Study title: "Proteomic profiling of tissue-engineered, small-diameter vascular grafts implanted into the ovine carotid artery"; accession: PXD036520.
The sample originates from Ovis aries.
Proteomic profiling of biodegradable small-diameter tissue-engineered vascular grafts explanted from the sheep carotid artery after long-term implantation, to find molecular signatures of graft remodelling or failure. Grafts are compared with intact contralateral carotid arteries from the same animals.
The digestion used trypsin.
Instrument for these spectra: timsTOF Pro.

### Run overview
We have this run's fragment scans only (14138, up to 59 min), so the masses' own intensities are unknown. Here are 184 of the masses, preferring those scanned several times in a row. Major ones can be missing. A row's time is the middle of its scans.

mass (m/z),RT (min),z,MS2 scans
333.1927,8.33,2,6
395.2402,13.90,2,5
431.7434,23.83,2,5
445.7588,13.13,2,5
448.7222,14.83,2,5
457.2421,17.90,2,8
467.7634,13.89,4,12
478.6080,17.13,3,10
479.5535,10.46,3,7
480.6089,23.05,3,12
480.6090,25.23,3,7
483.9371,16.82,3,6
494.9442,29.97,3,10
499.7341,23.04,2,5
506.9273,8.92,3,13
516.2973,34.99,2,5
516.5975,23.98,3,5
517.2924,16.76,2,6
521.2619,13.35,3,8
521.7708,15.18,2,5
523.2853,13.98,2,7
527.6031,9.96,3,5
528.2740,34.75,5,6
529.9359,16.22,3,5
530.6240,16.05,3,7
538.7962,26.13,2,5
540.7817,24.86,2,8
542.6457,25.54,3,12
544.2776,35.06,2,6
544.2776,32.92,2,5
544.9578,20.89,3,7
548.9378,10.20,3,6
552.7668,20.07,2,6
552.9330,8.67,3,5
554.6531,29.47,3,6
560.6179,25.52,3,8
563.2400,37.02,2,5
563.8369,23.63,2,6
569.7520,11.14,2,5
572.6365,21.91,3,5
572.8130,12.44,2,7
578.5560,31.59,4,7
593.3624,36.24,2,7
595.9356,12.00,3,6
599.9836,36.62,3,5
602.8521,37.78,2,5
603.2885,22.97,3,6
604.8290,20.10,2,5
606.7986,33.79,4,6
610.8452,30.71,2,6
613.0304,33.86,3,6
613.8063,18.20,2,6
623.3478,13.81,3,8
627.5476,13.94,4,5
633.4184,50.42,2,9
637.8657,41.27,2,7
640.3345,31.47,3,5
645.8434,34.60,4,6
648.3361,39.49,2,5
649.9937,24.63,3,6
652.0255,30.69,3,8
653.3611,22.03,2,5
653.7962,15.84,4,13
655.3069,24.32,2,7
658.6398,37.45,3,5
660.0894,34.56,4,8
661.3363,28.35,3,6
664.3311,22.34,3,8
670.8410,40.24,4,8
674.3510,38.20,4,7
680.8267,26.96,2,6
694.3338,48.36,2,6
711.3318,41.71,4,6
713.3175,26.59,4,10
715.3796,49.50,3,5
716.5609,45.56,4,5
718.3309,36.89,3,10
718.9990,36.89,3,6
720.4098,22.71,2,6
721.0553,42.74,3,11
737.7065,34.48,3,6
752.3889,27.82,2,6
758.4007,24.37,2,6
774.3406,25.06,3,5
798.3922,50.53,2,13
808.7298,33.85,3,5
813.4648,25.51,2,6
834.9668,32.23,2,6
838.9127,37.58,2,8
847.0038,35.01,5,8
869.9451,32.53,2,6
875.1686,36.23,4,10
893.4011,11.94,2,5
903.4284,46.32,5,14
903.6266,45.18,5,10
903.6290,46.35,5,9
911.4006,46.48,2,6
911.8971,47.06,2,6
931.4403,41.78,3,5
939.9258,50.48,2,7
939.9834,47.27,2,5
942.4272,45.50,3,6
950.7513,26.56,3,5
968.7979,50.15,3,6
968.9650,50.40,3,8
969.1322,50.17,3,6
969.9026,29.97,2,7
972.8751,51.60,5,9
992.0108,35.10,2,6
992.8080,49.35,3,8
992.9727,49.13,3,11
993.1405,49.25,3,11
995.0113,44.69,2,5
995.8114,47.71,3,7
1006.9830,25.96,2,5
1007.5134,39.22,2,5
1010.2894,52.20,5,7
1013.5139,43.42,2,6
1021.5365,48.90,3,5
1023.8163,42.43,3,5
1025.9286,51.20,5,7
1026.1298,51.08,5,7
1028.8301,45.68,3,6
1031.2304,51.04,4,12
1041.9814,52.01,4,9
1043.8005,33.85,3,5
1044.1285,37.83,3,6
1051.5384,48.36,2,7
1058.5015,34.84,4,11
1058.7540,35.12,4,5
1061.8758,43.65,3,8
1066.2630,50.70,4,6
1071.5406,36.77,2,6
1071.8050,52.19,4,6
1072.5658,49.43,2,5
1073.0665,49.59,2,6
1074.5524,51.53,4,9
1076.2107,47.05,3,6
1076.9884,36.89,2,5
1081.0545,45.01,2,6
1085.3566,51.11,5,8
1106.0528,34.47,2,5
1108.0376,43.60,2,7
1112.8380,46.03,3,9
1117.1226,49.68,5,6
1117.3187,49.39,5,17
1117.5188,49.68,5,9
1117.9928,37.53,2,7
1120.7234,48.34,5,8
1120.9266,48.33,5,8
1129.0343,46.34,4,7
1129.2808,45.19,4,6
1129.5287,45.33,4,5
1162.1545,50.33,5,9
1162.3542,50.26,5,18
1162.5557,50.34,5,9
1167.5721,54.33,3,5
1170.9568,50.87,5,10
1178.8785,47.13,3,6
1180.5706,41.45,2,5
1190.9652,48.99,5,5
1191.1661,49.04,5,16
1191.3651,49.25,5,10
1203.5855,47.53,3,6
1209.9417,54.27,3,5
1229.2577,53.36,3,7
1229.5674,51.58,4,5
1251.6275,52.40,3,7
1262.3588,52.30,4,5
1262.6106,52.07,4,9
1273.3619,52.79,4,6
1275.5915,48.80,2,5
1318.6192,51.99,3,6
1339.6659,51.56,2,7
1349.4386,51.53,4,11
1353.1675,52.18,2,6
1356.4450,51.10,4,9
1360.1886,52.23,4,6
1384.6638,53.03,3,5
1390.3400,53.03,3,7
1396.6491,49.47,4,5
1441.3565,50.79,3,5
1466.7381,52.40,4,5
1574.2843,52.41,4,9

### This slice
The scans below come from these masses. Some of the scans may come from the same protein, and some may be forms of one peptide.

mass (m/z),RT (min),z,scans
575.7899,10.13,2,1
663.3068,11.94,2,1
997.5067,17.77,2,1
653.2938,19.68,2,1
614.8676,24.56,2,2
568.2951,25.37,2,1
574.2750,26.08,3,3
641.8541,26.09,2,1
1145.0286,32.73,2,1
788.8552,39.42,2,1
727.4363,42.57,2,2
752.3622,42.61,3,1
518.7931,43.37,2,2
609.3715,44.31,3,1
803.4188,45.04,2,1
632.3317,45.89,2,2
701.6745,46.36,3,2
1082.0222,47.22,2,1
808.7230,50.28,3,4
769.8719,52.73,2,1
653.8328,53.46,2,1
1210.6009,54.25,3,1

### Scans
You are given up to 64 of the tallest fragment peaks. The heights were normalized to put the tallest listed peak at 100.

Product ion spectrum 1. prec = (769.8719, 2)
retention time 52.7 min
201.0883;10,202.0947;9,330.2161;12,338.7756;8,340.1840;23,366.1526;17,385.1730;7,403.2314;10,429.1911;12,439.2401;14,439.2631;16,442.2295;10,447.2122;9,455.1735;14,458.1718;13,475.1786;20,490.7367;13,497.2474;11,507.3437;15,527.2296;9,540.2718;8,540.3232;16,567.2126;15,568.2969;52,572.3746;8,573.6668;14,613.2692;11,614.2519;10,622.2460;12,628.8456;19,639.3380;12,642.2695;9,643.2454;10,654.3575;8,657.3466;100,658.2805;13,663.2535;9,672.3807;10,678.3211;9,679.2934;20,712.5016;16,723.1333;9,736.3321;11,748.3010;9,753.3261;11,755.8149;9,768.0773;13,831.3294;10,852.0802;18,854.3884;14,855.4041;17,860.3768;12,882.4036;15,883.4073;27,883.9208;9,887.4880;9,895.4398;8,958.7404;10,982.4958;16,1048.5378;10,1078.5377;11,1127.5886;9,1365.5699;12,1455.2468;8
Proposed peptide: FFC[Carbamidomethyl]WQIPIEVEA
Certainty: 90%
Source protein: NPC intracellular cholesterol transporter 2 (NPC2, A0AC11EG93)
Fragment ions: y(6)+ = 657.3466 | b(6)+ = 882.4036 | b(3)+ = 455.1735 | y(4)-H2O+ = 429.1911 | y(6)-H2O+ = 639.3380 | y(2)-H2O+ = 201.0883 | y(4)+ = 447.2122

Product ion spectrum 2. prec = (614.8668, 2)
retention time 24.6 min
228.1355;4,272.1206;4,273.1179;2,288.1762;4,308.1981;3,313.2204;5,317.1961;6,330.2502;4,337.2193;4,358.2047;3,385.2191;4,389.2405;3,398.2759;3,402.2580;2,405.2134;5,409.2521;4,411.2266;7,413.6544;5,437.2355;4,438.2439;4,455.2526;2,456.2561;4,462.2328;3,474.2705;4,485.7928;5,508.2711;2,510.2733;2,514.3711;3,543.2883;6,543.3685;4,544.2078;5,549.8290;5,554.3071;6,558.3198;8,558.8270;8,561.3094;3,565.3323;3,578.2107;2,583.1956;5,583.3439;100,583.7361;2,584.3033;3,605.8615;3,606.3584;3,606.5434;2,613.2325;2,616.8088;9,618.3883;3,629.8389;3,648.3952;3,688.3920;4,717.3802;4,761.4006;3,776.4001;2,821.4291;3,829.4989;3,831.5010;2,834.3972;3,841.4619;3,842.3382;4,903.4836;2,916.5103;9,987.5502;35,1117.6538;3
Proposed peptide: IKASFVPPLEK
Certainty: 98%
Source protein: Serpin family F member 1 (SERPINF1, A0AC11ES69)
Fragment ions: y(5)+ = 583.3439 | y(9)+ = 987.5502 | y(8)+ = 916.5103 | y(10)++ = 558.3198 | int(ASFV) = 405.2134 | b(3)+ = 313.2204 | int(PPLE) = 437.2355 | prec-NH3++ = 606.3584 | y(3)+ = 389.2405 | y(5)-H2O+ = 565.3323 | prec-H2O++ = 605.8615 | int(PPL) = 308.1981

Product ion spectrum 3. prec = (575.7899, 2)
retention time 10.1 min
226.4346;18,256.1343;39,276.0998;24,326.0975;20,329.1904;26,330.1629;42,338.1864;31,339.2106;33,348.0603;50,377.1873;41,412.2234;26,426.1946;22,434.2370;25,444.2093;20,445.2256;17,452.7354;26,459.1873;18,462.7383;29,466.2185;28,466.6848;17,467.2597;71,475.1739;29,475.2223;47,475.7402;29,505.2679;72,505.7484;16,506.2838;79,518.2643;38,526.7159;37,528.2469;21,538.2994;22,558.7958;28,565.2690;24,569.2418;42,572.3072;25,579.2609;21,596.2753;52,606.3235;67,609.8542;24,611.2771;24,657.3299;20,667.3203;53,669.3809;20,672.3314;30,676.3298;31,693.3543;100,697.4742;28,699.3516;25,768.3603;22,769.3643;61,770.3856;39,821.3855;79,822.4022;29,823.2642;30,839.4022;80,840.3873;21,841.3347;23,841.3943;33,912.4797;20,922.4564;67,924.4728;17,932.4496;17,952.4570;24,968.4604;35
Proposed peptide: DLTQSTASTAR
Certainty: 99%
Source protein: Myoferlin (JEQ12_011508, A0A835ZJN5)
Fragment ions: y(7)+ = 693.3543 | y(5)+ = 505.2679 | y(6)+ = 606.3235 | y(9)+ = 922.4564 | b(3)+ = 330.1629 | y(7)-NH3+ = 676.3298 | y(3)-H2O+ = 329.1904 | y(9)-H2O++ = 452.7354 | y(4)+ = 434.2370
Probable second peptide in the scan: ALQATAGNSYR (2+, m/z 576.29): y(5)+ = 596.2753 | y(6)+ = 667.3203 | y(7)+ = 768.3603 | y(8)+ = 839.4022

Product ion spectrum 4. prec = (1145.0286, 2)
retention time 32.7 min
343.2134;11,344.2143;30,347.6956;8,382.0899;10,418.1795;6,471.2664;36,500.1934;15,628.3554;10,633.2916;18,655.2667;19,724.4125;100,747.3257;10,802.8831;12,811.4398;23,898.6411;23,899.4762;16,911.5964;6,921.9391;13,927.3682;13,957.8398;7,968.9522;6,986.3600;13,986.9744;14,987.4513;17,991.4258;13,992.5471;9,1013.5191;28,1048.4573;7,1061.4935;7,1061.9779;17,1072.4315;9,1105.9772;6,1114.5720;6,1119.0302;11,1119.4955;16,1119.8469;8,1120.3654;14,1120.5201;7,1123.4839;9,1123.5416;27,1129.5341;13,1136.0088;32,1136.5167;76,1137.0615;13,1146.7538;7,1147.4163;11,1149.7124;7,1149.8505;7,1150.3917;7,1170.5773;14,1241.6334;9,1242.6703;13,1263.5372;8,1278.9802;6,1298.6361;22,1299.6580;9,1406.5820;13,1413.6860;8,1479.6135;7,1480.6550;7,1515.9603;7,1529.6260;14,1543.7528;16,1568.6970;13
Proposed peptide: IGFEWNEDGAGTNSSPGVQPAR
Certainty: 90%
Source protein: Serpin family F member 1 (SERPINF1, A0AC11ES69)
Fragment ions: y(7)+ = 724.4125 | prec-NH3++ = 1136.5167 | y(4)+ = 471.2664 | prec-H2O++ = 1136.0088 | y(8)+ = 811.4398 | y(14)+ = 1298.6361 | b(5)+ = 633.2916 | b(10)+ = 1119.4955 | y(12)+ = 1170.5773 | y(18)++ = 921.9391 | b(8)+ = 991.4258 | y(3)+ = 343.2134 | y(13)+ = 1241.6334 | y(15)+ = 1413.6860 | b(9)+ = 1048.4573

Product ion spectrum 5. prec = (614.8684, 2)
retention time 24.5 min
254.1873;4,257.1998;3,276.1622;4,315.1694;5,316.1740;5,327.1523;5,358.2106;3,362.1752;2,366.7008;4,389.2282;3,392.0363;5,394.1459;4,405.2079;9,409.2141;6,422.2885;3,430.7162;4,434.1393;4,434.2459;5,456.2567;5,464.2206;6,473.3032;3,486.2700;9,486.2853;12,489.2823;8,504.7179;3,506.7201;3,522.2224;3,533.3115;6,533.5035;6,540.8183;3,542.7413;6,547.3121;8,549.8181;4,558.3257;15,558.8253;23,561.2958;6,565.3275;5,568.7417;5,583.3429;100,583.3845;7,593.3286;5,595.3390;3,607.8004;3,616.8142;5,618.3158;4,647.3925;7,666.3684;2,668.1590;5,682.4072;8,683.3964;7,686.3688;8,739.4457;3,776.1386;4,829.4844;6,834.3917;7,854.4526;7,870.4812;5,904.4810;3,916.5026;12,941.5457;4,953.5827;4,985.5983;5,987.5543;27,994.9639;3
Same precursor as scan 2 and at about the same time. The peaks in common include that scan's y(5)+, y(8)+, y(9)+ and y(10)++.
Proposed peptide: IKASFVPPLEK
Certainty: 99%
Source protein: Serpin family F member 1 (SERPINF1, A0AC11ES69)
Fragment ions: y(5)+ = 583.3429 | y(9)+ = 987.5543 | y(10)++ = 558.3257 | y(8)+ = 916.5026 | y(4)+ = 486.2853 | y(6)+ = 682.4072 | y(7)+ = 829.4844 | b(10)-NH3++ = 533.3115 | y(5)-H2O+ = 565.3275 | y(10)-NH3++ = 549.8181 | b(9)+ = 953.5827

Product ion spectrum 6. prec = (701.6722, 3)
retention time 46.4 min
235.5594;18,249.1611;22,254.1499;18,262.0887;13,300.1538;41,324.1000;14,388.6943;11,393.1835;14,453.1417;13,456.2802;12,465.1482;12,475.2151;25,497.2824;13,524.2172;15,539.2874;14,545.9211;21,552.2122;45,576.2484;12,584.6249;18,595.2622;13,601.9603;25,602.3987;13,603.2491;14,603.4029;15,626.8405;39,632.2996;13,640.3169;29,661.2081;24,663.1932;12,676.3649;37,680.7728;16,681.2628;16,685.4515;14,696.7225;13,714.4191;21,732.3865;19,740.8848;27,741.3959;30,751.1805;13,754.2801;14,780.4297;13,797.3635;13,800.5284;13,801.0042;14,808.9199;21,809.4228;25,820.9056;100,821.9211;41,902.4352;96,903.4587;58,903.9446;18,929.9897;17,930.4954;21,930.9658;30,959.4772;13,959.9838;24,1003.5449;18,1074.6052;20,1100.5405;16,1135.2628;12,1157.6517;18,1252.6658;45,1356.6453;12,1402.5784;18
Proposed peptide: ADIYC[Carbamidomethyl]EVC[Carbamidomethyl]EYVVKEVVK
Certainty: 99%
Source protein: Prosaposin (JEQ12_012959, A0A835ZK16)
Fragment ions: y(13)++ = 820.9056 | y(14)++ = 902.4352 | int(DIYC[Carbamidomethyl]) = 552.2122 | y(10)+ = 1252.6658 | b(3)+ = 300.1538 | y(10)++ = 626.8405 | y(11)++ = 676.3649 | y(12)++ = 740.8848 | y(14)+++ = 601.9603 | y(9)-H2O+ = 1074.6052 | y(12)-NH3++ = 732.3865 | b(11)+ = 1402.5784 | int(YC[Carbamidomethyl]E) = 453.1417 | y(5)+ = 602.3987 | y(7)+ = 800.5284 | y(4)-H2O+ = 456.2802

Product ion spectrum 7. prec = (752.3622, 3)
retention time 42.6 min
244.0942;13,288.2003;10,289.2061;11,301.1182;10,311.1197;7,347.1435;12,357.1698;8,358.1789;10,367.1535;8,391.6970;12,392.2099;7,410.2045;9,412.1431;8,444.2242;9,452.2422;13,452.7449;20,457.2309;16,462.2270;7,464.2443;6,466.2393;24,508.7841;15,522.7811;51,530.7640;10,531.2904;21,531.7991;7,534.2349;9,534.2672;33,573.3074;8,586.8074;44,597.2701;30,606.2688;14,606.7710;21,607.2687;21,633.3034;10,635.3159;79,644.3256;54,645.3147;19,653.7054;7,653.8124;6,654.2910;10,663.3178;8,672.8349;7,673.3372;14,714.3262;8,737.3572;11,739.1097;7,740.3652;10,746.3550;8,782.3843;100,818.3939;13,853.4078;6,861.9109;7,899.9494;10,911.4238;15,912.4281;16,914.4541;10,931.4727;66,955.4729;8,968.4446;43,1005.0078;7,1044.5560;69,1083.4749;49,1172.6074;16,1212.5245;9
Proposed peptide: C[Carbamidomethyl]SVIRDSLLQDGEFTMDLR
Certainty: 99%
Source protein: Uncharacterized protein (PFN1, A0AC11CUQ5)
Fragment ions: y(6)+ = 782.3843 | y(5)+ = 635.3159 | b(9)+ = 1044.5560 | b(8)+ = 931.4727 | b(11)++ = 644.3256 | b(9)++ = 522.7811 | y(9)+ = 1083.4749 | b(10)++ = 586.8074 | y(8)+ = 968.4446 | y(4)+ = 534.2672 | y(10)-H2O++ = 597.2701 | b(8)++ = 466.2393 | y(10)++ 2nd isotope = 607.2687 | y(10)++ isotope = 606.7710 | b(10)+ = 1172.6074 | b(8)-H2O++ = 457.2309 | y(7)+ isotope = 912.4281 | y(7)+ = 911.4238 | y(10)++ = 606.2688 | b(7)+ = 818.3939 | int(QD) = 244.0942 | y(6)++ = 391.6970 | b(3)+ = 347.1435 | b(13)++ = 737.3572 | b(8)-NH3+ = 914.4541 | y(11)-NH3++ = 654.2910 | y(2)+ = 288.2003 | b(6)-H2O++ = 357.1698 | b(6)-NH3+ = 714.3262 | prec-H2O+++ = 746.3550 | b(12)++ = 672.8349 | y(11)-H2O++ = 653.8124

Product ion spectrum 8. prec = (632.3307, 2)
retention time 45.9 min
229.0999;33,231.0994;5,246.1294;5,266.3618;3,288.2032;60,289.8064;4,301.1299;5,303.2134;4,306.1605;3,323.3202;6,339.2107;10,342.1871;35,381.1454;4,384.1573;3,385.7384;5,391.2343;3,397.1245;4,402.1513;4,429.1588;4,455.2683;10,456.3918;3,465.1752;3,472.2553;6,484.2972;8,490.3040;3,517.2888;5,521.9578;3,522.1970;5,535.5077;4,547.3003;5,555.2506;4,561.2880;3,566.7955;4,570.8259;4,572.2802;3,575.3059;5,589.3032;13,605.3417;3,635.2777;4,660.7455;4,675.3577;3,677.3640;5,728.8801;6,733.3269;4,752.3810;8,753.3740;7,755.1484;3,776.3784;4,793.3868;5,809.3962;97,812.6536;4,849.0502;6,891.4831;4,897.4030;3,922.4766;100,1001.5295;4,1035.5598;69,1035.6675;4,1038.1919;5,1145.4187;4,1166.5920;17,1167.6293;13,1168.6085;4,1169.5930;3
Proposed peptide: PMILGYWDIR
Certainty: 99%
Source protein: Uncharacterized protein (LOC114116333, A0AC11B8Z4)
Fragment ions: y(7)+ = 922.4766 | y(6)+ = 809.3962 | y(8)+ = 1035.5598 | y(2)+ = 288.2032 | b(3)+ = 342.1871 | b(2)+ = 229.0999 | y(9)+ = 1166.5920 | y(4)+ = 589.3032 | b(4)+ = 455.2683 | y(5)+ = 752.3810 | int(GYWD) = 522.1970 | y(4)-NH3+ = 572.2802 | int(YWD) = 465.1752 | b(6)+ = 675.3577

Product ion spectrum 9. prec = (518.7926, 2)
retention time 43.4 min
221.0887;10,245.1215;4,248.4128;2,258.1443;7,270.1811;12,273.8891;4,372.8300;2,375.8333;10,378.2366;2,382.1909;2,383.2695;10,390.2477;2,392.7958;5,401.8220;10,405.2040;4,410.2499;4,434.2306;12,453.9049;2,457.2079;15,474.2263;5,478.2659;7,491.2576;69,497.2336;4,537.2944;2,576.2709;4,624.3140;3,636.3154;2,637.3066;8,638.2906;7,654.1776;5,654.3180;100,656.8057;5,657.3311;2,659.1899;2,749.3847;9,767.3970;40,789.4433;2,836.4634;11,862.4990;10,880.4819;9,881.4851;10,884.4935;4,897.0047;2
Proposed peptide: RIIAASYDK
Certainty: 75%
Lower-ranked matches: other, 25%
Source protein: WD repeat domain 88 (WDR88, A0AC11DXE7), if the peptide is right
Fragment ions: y(6)+ = 654.3180 | y(7)+ = 767.3970 | b(3)+ = 383.2695 | y(8)+ isotope = 881.4851 | y(7)-H2O+ = 749.3847 | y(8)+ = 880.4819

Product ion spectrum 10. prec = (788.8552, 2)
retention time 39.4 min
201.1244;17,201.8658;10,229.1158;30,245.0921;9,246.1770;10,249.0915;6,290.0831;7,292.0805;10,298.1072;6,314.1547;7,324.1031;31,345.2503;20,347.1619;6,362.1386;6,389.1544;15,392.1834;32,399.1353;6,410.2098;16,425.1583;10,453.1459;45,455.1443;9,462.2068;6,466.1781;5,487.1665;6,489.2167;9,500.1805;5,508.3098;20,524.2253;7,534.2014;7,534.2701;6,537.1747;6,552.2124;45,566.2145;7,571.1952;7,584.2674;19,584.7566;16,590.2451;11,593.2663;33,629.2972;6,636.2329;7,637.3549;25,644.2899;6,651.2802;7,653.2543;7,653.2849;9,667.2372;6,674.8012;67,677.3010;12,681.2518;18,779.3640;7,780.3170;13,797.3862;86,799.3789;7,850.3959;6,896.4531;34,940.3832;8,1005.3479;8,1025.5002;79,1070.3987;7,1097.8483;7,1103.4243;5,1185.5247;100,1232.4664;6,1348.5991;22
Proposed peptide: DIYC[Carbamidomethyl]EVC[Carbamidomethyl]EYVVK
Certainty: 99%
Source protein: Prosaposin (JEQ12_012959, A0A835ZK16)
Fragment ions: y(9)+ = 1185.5247 | y(6)+ = 797.3862 | y(8)+ = 1025.5002 | y(10)++ = 674.8012 | b(4)+ = 552.2124 | int(YC[Carbamidomethyl]E) = 453.1459 | y(7)+ = 896.4531 | y(9)++ = 593.2663 | b(3)+ = 392.1834 | int(YC[Carbamidomethyl]) = 324.1031 | b(2)+ = 229.1158 | y(5)+ = 637.3549 | y(10)+ = 1348.5991 | y(4)+ = 508.3098 | y(3)+ = 345.2503 | y(9)-H2O++ = 584.2674 | b(5)+ = 681.2518 | a(2)+ = 201.1244 | y(9)-NH3++ = 584.7566 | b(6)+ = 780.3170 | y(2)+ = 246.1770 | y(6)-H2O+ = 779.3640 | b(4)-H2O+ = 534.2014 | b(9)+ = 1232.4664

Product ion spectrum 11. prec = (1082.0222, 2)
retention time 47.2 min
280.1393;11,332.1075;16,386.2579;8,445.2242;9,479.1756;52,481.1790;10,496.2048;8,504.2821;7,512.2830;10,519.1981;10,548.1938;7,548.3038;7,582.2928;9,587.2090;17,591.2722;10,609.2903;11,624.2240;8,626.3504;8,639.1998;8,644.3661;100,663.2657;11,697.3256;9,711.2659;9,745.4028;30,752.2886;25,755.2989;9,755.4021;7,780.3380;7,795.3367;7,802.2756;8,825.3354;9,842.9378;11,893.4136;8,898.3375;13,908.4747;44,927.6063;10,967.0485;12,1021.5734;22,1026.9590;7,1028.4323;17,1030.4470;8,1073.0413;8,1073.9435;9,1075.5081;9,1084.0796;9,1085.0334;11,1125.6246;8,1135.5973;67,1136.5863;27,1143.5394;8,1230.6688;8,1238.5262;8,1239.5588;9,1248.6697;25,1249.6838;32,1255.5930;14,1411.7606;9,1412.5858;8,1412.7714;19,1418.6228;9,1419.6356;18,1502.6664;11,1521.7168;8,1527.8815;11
Proposed peptide: FSEDC[Carbamidomethyl]LYLNIYTPADLTK
Certainty: 99%
Source protein: Uncharacterized protein (LOC114117878, A0AC11CA48)
Fragment ions: y(6)+ = 644.3661 | y(10)+ = 1135.5973 | b(4)+ = 479.1756 | y(8)+ = 908.4747 | y(11)+ isotope = 1249.6838 | y(7)+ = 745.4028 | b(6)+ = 752.2886 | y(11)+ = 1248.6697 | y(9)+ = 1021.5734 | b(8)+ = 1028.4323 | int(SED) = 332.1075 | b(12)-NH3+ = 1502.6664 | y(14)++ = 842.9378 | y(12)+ = 1411.7606 | b(11)+ = 1418.6228 | y(6)-H2O+ = 626.3504 | b(10)-NH3+ = 1238.5262 | b(5)+ = 639.1998 | y(11)-H2O+ = 1230.6688 | int(LYLN) = 504.2821

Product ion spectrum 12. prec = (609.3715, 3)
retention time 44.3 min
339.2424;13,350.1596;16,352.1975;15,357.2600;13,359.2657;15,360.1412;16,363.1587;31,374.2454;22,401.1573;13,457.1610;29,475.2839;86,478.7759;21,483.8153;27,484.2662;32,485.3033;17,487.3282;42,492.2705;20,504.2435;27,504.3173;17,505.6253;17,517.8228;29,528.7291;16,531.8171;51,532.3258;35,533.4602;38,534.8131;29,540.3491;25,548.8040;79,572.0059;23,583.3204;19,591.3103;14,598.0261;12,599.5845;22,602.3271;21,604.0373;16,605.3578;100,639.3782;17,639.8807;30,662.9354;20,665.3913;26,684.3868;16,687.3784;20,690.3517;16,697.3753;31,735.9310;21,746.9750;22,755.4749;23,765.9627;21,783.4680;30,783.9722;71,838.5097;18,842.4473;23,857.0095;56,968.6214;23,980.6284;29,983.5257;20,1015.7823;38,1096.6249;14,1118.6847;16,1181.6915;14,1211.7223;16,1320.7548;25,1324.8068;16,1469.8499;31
Proposed peptide: IFGGEIKTHILLFLPK
Certainty: 99%
Source protein: Protein disulfide-isomerase (JEQ12_002549, A0A835ZYF0)
Fragment ions: b(11)++ = 605.3578 | b(10)++ = 548.8040 | y(15)++ = 857.0095 | int(ILLF) = 487.3282 | b(13)+ = 1469.8499 | y(14)++ = 783.4680 | y(8)+ = 980.6284 | b(5)+ = 504.2435 | int(LLF) = 374.2454 | b(9)++ = 492.2705 | b(9)+ = 983.5257 | y(4)+ = 504.3173 | int(THI) = 352.1975 | b(10)+ = 1096.6249

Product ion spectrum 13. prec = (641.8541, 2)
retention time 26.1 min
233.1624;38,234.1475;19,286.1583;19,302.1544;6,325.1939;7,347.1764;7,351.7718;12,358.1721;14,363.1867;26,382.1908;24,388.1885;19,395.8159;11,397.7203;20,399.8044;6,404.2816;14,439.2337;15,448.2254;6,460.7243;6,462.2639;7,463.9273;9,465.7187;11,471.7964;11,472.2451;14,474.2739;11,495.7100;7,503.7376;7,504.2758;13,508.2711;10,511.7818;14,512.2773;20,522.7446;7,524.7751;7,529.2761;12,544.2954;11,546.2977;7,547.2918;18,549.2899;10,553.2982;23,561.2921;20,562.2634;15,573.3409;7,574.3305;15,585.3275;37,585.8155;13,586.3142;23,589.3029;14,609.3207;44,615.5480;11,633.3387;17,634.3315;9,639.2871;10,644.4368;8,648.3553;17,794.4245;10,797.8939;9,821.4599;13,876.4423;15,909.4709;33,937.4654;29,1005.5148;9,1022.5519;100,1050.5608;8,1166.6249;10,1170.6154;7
Proposed peptide: LFIDGKFVESK
Certainty: 99%
Source protein: Methylmalonate-semialdehyde/malonate-semialdehyde dehydrogenase [acylating], mitochondrial (JEQ12_018461, A0A6P7E9H5)
Fragment ions: y(9)+ = 1022.5519 | y(5)+ = 609.3207 | a(2)+ = 233.1624 | y(8)+ = 909.4709 | y(3)+ = 363.1867 | y(7)++ = 397.7203 | y(2)+ = 234.1475 | prec-NH3++ = 633.3387 | y(9)++ = 511.7818 | b(7)+ = 821.4599 | y(9)-NH3+ = 1005.5148 | y(4)+ = 462.2639 | b(5)+ = 546.2977

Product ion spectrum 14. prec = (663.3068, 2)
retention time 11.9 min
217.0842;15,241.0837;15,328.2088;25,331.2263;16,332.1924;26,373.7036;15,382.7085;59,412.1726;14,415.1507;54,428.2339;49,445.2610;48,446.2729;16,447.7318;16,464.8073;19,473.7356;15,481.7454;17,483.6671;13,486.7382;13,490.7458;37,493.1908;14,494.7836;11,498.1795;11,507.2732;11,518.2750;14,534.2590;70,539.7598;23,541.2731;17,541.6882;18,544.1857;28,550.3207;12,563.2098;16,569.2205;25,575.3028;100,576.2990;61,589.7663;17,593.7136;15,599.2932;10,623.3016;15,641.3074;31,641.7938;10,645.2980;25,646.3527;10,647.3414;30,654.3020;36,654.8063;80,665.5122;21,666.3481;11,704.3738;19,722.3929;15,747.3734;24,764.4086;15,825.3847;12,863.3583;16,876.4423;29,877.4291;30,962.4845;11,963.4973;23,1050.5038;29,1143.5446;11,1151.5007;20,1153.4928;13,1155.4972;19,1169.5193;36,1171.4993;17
Proposed peptide: [Acetyl]-SESSETAFGGRR
Certainty: 99%
Source protein: Coagulation factor XIII A chain (JEQ12_010816, A0A835ZX10)
Fragment ions: y(5)-NH3+ = 575.3028 | prec-NH3++ = 654.8063 | y(10)++ = 534.2590 | y(7)++ = 382.7085 | b(4)-H2O+ = 415.1507 | y(4)-NH3+ = 428.2339 | y(4)+ = 445.2610 | y(9)++ = 490.7458 | prec-H2O++ = 654.3020 | y(8)-NH3+ = 876.4423 | y(10)-NH3+ = 1050.5038 | b(5)-H2O+ = 544.1857 | y(6)++ = 332.1924 | y(7)-NH3+ = 747.3734 | b(11)+ = 1151.5007 | y(9)-H2O++ = 481.7454 | y(11)-H2O++ = 589.7663 | y(2)+ = 331.2263 | b(8)-H2O+ = 863.3583 | b(2)-H2O+ = 241.0837 | y(7)-H2O++ = 373.7036 | y(7)+ = 764.4086 | y(9)-H2O+ = 962.4845 | y(6)-NH3+ = 646.3527

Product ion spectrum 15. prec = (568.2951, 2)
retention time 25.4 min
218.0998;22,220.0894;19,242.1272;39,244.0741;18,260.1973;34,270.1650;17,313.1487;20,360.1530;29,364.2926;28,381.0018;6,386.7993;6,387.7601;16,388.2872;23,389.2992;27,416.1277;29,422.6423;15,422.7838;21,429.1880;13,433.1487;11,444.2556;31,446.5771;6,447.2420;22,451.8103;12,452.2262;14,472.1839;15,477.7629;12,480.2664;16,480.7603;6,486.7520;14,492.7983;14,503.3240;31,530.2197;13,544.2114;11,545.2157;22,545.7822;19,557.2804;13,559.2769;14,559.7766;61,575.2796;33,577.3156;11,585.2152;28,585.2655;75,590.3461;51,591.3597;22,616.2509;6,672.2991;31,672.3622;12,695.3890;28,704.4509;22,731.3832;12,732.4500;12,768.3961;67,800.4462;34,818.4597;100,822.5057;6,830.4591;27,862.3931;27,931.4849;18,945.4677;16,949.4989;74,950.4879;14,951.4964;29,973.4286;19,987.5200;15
Proposed peptide: WMDISDKLK
Certainty: 99%
Source protein: ADP-ribose pyrophosphatase, mitochondrial (NUDT9, E7ECV8)
Fragment ions: y(7)+ = 818.4597 | y(8)+ = 949.4989 | prec-NH3++ = 559.7766 | y(5)+ = 590.3461 | y(2)+ = 260.1973 | y(7)-H2O+ = 800.4462 | y(4)+ = 503.3240 | y(3)+ = 388.2872 | y(8)-H2O+ = 931.4849 | b(3)+ = 433.1487

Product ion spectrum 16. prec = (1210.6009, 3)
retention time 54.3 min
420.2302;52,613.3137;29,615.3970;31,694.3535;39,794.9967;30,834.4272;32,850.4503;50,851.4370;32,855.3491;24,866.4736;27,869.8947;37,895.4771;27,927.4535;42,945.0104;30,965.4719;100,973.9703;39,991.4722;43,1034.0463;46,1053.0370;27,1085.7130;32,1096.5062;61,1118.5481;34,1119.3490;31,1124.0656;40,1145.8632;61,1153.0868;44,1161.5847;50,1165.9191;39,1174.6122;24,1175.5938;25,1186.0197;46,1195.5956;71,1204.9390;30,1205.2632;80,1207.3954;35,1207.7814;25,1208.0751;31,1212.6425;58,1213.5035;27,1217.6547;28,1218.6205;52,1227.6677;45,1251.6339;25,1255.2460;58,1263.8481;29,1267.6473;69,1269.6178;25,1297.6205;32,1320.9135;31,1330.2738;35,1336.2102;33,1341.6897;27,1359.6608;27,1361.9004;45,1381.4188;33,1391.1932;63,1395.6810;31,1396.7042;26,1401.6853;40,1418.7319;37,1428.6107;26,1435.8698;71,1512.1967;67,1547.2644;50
Proposed peptide: KQC[Carbamidomethyl]DQFVTEYEPVLIEILVEVMDPSFVC[Carbamidomethyl]LK via the M+1 peak
Certainty: 55%
Lower-ranked matches: other, 45%
Source protein: Prosaposin (JEQ12_012959, A0A835ZK16), if the peptide is right
Fragment ions: y(8)+ = 965.4719 | y(10)+ = 1195.5956 | y(9)+ = 1096.5062 | y(3)+ = 420.2302 | y(7)+ = 850.4503 | b(26)-NH3++ = 1547.2644 | b(19)++ = 1153.0868 | b(11)+ = 1428.6107

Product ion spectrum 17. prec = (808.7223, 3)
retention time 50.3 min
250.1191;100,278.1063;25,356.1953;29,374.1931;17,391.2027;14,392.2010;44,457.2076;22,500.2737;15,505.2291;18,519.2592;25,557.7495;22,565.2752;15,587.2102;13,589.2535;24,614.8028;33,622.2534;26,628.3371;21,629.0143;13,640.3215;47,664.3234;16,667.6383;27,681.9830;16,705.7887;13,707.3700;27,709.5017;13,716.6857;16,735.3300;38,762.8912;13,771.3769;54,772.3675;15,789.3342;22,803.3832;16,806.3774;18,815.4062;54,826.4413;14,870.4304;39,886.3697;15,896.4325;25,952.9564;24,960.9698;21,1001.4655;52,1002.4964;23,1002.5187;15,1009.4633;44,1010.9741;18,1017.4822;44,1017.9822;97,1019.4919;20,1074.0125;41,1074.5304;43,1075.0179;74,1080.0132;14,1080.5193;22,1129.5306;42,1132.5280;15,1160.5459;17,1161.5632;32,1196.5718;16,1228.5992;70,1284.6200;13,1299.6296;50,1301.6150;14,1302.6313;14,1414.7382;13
Proposed peptide: NYINQYSEIAVQMVMHMQPK
Certainty: 99%
Source protein: Prosaposin (JEQ12_012959, A0A835ZK16)
Fragment ions: a(2)+ = 250.1191 | b(17)-H2O++ = 1017.9822 | y(10)+ = 1228.5992 | y(6)+ = 771.3769 | y(8)+ = 1001.4655 | y(11)+ = 1299.6296 | y(5)+ = 640.3215 | y(17)++ = 1017.4822 | y(9)+ = 1129.5306 | y(18)++ = 1074.0125 | y(7)+ = 870.4304 | y(10)++ = 614.8028 | int(INQ) = 356.1953 | int(YINQ) = 519.2592 | y(15)++ = 896.4325 | y(14)-NH3++ = 806.3774 | b(10)+ = 1196.5718 | y(9)++ = 565.2752 | b(3)+ = 391.2027

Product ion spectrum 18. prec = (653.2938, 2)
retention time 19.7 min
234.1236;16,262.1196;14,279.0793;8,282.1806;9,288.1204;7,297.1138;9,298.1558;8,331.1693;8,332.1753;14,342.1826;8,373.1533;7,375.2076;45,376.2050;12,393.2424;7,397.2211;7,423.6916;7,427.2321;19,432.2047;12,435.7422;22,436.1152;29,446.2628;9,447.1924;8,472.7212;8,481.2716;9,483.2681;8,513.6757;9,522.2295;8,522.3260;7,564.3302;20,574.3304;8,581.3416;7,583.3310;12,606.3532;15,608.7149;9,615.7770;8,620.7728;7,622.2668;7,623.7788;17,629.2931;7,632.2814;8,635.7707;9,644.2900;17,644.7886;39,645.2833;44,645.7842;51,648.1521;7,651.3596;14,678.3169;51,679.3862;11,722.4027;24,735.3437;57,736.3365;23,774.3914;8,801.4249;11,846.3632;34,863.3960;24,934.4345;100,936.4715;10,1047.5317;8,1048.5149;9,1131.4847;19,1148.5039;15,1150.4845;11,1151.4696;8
Proposed peptide: C[Pyro-carbamidomethyl]YEMASHLRR
Certainty: 30%
Lower-ranked matches: other, 70%
Source protein: Uncharacterized protein (PFN1, A0AC11CUQ5), if the peptide is right
Fragment ions: prec-NH3++ = 644.7886 | b(3)+ = 436.1152 | y(6)-NH3+ = 722.4027 | y(7)++ = 435.7422 | y(4)-NH3+ = 564.3302 | y(7)-NH3++ = 427.2321 | b(9)+ = 1131.4847 | prec-H2O++ = 644.2900 | y(5)-NH3+ = 651.3596 | a(2)+ = 279.0793

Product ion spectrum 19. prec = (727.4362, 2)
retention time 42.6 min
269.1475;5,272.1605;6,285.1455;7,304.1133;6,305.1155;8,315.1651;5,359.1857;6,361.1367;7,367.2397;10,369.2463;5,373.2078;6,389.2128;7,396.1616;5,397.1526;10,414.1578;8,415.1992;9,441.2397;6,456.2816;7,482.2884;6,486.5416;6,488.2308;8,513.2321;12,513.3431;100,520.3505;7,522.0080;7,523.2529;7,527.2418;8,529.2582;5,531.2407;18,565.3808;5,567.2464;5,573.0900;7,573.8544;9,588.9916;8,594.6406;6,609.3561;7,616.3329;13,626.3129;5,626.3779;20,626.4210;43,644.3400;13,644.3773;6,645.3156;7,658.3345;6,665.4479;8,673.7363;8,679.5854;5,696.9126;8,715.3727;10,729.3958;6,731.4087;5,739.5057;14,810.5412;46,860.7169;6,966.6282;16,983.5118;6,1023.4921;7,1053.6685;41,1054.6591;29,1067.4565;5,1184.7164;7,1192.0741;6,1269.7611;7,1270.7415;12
Proposed peptide: AISESGVALIPGLVK
Certainty: 99%
Source protein: a variant or close relative of Uncharacterized protein (LOC114117878, A0AC11CA48)
Fragment ions: y(5)+ = 513.3431 | y(8)+ = 810.5412 | y(6)+ = 626.4210 | y(11)+ = 1053.6685 | y(13)-H2O++ = 626.3779 | y(10)+ = 966.6282 | y(7)+ = 739.5057 | b(8)+ = 715.3727 | b(6)-H2O+ = 527.2418 | b(5)+ = 488.2308 | int(SESG) = 361.1367 | y(13)+ = 1269.7611 | b(3)+ = 272.1605 | int(SES) = 304.1133 | int(SGVA) = 315.1651 | b(7)-H2O+ = 626.3129

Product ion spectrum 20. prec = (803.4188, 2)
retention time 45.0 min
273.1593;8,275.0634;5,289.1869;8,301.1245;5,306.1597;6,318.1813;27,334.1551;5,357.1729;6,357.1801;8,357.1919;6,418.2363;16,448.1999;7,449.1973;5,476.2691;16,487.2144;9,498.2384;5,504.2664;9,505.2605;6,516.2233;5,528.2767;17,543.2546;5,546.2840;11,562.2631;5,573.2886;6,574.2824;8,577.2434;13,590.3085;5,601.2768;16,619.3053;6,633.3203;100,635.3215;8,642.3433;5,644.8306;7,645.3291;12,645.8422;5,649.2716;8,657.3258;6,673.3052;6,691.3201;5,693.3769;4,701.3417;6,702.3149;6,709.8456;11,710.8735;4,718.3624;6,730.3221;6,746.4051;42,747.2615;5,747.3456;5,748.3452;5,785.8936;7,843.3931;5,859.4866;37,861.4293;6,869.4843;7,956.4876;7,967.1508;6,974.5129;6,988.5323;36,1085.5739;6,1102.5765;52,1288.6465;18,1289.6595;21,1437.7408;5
Proposed peptide: VAFWNELLSQEAAK
Certainty: 99%
Source protein: Uncharacterized protein (LOC114117878, A0AC11CA48)
Fragment ions: y(6)+ = 633.3203 | y(10)+ = 1102.5765 | y(7)+ = 746.4051 | y(8)+ = 859.4866 | y(9)+ = 988.5323 | b(3)+ = 318.1813 | y(11)+ isotope = 1289.6595 | y(11)+ = 1288.6465 | y(5)-H2O+ = 528.2767 | a(4)+ = 476.2691 | b(5)-NH3+ = 601.2768 | int(FWNE) = 577.2434 | y(12)-NH3++ = 709.8456 | y(5)+ = 546.2840 | b(4)+ = 504.2664 | y(3)+ = 289.1869 | int(FWN) = 448.1999 | b(8)-NH3+ = 956.4876 | y(11)++ = 644.8306 | b(6)-NH3+ = 730.3221 | int(FW-CO) = 306.1597 | y(12)++ = 718.3624 | int(FW) = 334.1551 | b(6)+ = 747.3456 | int(WNEL) = 543.2546

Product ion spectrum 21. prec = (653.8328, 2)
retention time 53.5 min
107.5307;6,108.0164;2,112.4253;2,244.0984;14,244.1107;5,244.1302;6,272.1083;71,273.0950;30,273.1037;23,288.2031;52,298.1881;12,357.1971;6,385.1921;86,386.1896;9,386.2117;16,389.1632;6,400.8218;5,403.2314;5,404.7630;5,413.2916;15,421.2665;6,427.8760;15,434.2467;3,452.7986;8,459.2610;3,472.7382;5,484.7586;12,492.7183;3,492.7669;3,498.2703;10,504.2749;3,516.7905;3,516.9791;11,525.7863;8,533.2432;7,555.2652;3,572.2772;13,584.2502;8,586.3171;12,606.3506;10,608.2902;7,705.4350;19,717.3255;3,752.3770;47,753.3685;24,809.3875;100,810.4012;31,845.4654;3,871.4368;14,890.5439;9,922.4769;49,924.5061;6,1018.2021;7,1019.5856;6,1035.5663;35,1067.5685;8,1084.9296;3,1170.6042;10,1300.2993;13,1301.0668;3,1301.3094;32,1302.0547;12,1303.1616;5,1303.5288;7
Relative to scan 8, the neutral mass is about 43.00 Da heavier. Recurring here: scan 8's y(2)+, y(5)+, y(6)+, y(7)+ and y(8)+. Shifted by that mass: that scan's b(2)+ to 272.1083, b(3)+ to 385.1921, b(4)+ to 498.2703.
Proposed peptide: [Carbamyl]-PMILGYWDIR
Certainty: 85%
Lower-ranked matches: other, 15%
Source protein: Uncharacterized protein (LOC114116333, A0AC11B8Z4)
Fragment ions: y(6)+ = 809.3875 | b(3)+ = 385.1921 | b(2)+ = 272.1083 | y(2)+ = 288.2031 | y(7)+ = 922.4769 | y(5)+ = 752.3770 | y(8)+ = 1035.5663 | y(4)-NH3+ = 572.2772 | b(4)+ = 498.2703 | a(3)+ = 357.1971 | a(2)+ = 244.1107 | y(3)+ = 403.2314

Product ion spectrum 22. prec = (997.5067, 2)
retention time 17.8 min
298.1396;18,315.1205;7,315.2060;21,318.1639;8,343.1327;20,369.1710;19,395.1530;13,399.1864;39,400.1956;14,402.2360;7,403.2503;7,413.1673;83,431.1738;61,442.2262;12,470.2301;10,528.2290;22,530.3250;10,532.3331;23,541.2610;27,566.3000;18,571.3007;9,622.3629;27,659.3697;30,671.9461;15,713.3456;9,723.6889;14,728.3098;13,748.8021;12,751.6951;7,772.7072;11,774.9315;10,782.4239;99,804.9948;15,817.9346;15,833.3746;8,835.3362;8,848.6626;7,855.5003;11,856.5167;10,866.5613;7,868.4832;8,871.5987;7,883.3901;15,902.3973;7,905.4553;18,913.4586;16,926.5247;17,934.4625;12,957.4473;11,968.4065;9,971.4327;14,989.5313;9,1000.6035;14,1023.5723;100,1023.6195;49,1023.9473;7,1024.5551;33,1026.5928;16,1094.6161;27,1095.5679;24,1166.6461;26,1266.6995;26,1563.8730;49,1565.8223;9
Proposed peptide: [Acetyl]-SETAPAETAAPAPVEKSPAK
Certainty: 99%
Source protein: a variant or close relative of Uncharacterized protein (JEQ12_010699, A0A6P3T3Y7)
Fragment ions: y(10)+ = 1023.5723 | y(16)++ = 782.4239 | b(4)-H2O+ = 413.1673 | b(4)+ = 431.1738 | int(ETAP) = 399.1864 | y(6)+ = 659.3697 | y(11)+ = 1094.6161 | int(PAETAA) = 541.2610 | y(13)+ = 1266.6995 | b(5)+ = 528.2290 | y(3)+ = 315.2060 | int(PAE) = 298.1396 | y(9)+ = 926.5247 | y(17)++ = 817.9346 | b(10)+ = 971.4327 | b(7)+ = 728.3098 | int(EKSP) = 442.2262 | y(8)+ = 855.5003 | y(5)+ = 530.3250 | y(4)+ = 402.2360

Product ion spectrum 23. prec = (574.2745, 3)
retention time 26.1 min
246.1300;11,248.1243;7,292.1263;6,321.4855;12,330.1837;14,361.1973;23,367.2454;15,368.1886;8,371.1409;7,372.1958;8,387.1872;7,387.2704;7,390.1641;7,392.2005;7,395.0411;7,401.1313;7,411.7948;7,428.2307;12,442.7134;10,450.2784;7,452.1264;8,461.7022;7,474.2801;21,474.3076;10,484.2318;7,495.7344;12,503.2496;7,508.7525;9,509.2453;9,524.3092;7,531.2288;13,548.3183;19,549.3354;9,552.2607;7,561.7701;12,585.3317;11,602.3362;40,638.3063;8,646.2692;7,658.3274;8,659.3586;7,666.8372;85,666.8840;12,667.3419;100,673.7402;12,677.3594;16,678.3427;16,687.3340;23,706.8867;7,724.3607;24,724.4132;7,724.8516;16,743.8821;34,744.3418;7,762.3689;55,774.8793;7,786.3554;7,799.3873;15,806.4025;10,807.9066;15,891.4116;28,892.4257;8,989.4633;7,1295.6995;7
Proposed peptide: C[Carbamidomethyl]IDPIRC[Carbamidomethyl]EEPYLR
Certainty: 95%
Source protein: Fibulin-5 (JEQ12_007989, A0A6P3TB39)
Fragment ions: y(10)++ isotope = 667.3419 | y(10)++ = 666.8372 | y(4)+ = 548.3183 | y(5)+ = 677.3594 | int(PIR) = 367.2454 | y(8)++ = 561.7701 | y(6)+ = 806.4025 | y(10)-NH3++ = 658.3274 | int(EPYL) = 503.2496 | int(EPY) = 390.1641 | b(3)-H2O+ = 371.1409

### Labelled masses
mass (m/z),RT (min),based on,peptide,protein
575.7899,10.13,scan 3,DLTQSTASTAR,Myoferlin (A0A835ZJN5)
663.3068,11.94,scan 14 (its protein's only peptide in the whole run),[Acetyl]-SESSETAFGGRR,Coagulation factor XIII A chain (A0A835ZX10) (rests on one peptide)
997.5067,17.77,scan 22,[Acetyl]-SETAPAETAAPAPVEKSPAK,a variant or close relative of Uncharacterized protein (A0A6P3T3Y7)
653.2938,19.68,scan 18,C[Pyro-carbamidomethyl]YEMASHLRR (only a guess),"PFN1, if the peptide is right"
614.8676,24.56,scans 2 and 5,IKASFVPPLEK,SERPINF1
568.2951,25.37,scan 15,WMDISDKLK,NUDT9
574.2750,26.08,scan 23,C[Carbamidomethyl]IDPIRC[Carbamidomethyl]EEPYLR,Fibulin-5 (A0A6P3TB39)
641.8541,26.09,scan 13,LFIDGKFVESK,"Methylmalonate-semialdehyde/malonate-semialdehyde dehydrogenase [acylating], mitochondrial (A0A6P7E9H5)"
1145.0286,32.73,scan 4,IGFEWNEDGAGTNSSPGVQPAR,SERPINF1
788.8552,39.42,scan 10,DIYC[Carbamidomethyl]EVC[Carbamidomethyl]EYVVK,Prosaposin (A0A835ZK16)
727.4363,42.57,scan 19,AISESGVALIPGLVK,a variant or close relative of Uncharacterized protein (A0AC11CA48)
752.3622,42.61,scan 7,C[Carbamidomethyl]SVIRDSLLQDGEFTMDLR,PFN1
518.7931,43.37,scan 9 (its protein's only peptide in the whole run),RIIAASYDK (uncertain),"WDR88, if the peptide is right (rests on one peptide)"
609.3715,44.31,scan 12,IFGGEIKTHILLFLPK,Protein disulfide-isomerase (A0A835ZYF0)
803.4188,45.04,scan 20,VAFWNELLSQEAAK,Uncharacterized protein (A0AC11CA48)
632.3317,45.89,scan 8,PMILGYWDIR,Uncharacterized protein (A0AC11B8Z4)
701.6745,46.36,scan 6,ADIYC[Carbamidomethyl]EVC[Carbamidomethyl]EYVVKEVVK,Prosaposin (A0A835ZK16)
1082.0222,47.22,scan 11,FSEDC[Carbamidomethyl]LYLNIYTPADLTK,Uncharacterized protein (A0AC11CA48)
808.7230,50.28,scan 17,NYINQYSEIAVQMVMHMQPK,Prosaposin (A0A835ZK16)
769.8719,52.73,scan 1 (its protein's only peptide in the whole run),FFC[Carbamidomethyl]WQIPIEVEA,NPC2 (rests on one peptide)
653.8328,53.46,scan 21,[Carbamyl]-PMILGYWDIR,Uncharacterized protein (A0AC11B8Z4)
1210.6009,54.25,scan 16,KQC[Carbamidomethyl]DQFVTEYEPVLIEILVEVMDPSFVC[Carbamidomethyl]LK via the M+1 peak (uncertain),"Prosaposin (A0A835ZK16), if the peptide is right"

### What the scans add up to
- Scans 2, 4 and 5: 2 peptides of Serpin family F member 1 (SERPINF1, A0AC11ES69). These scans cover residues 169-179 and 379-400 of its 437 residues.
- Scans 6, 10 and 17: 3 peptides of Prosaposin (JEQ12_012959, A0A835ZK16). These scans cover residues 244-263 and 312-328 of its 525 residues. Scan 16 may belong here too.
- Scans 11, 19 and 20: 3 peptides of Uncharacterized protein (LOC114117878, A0AC11CA48) or of its close relatives.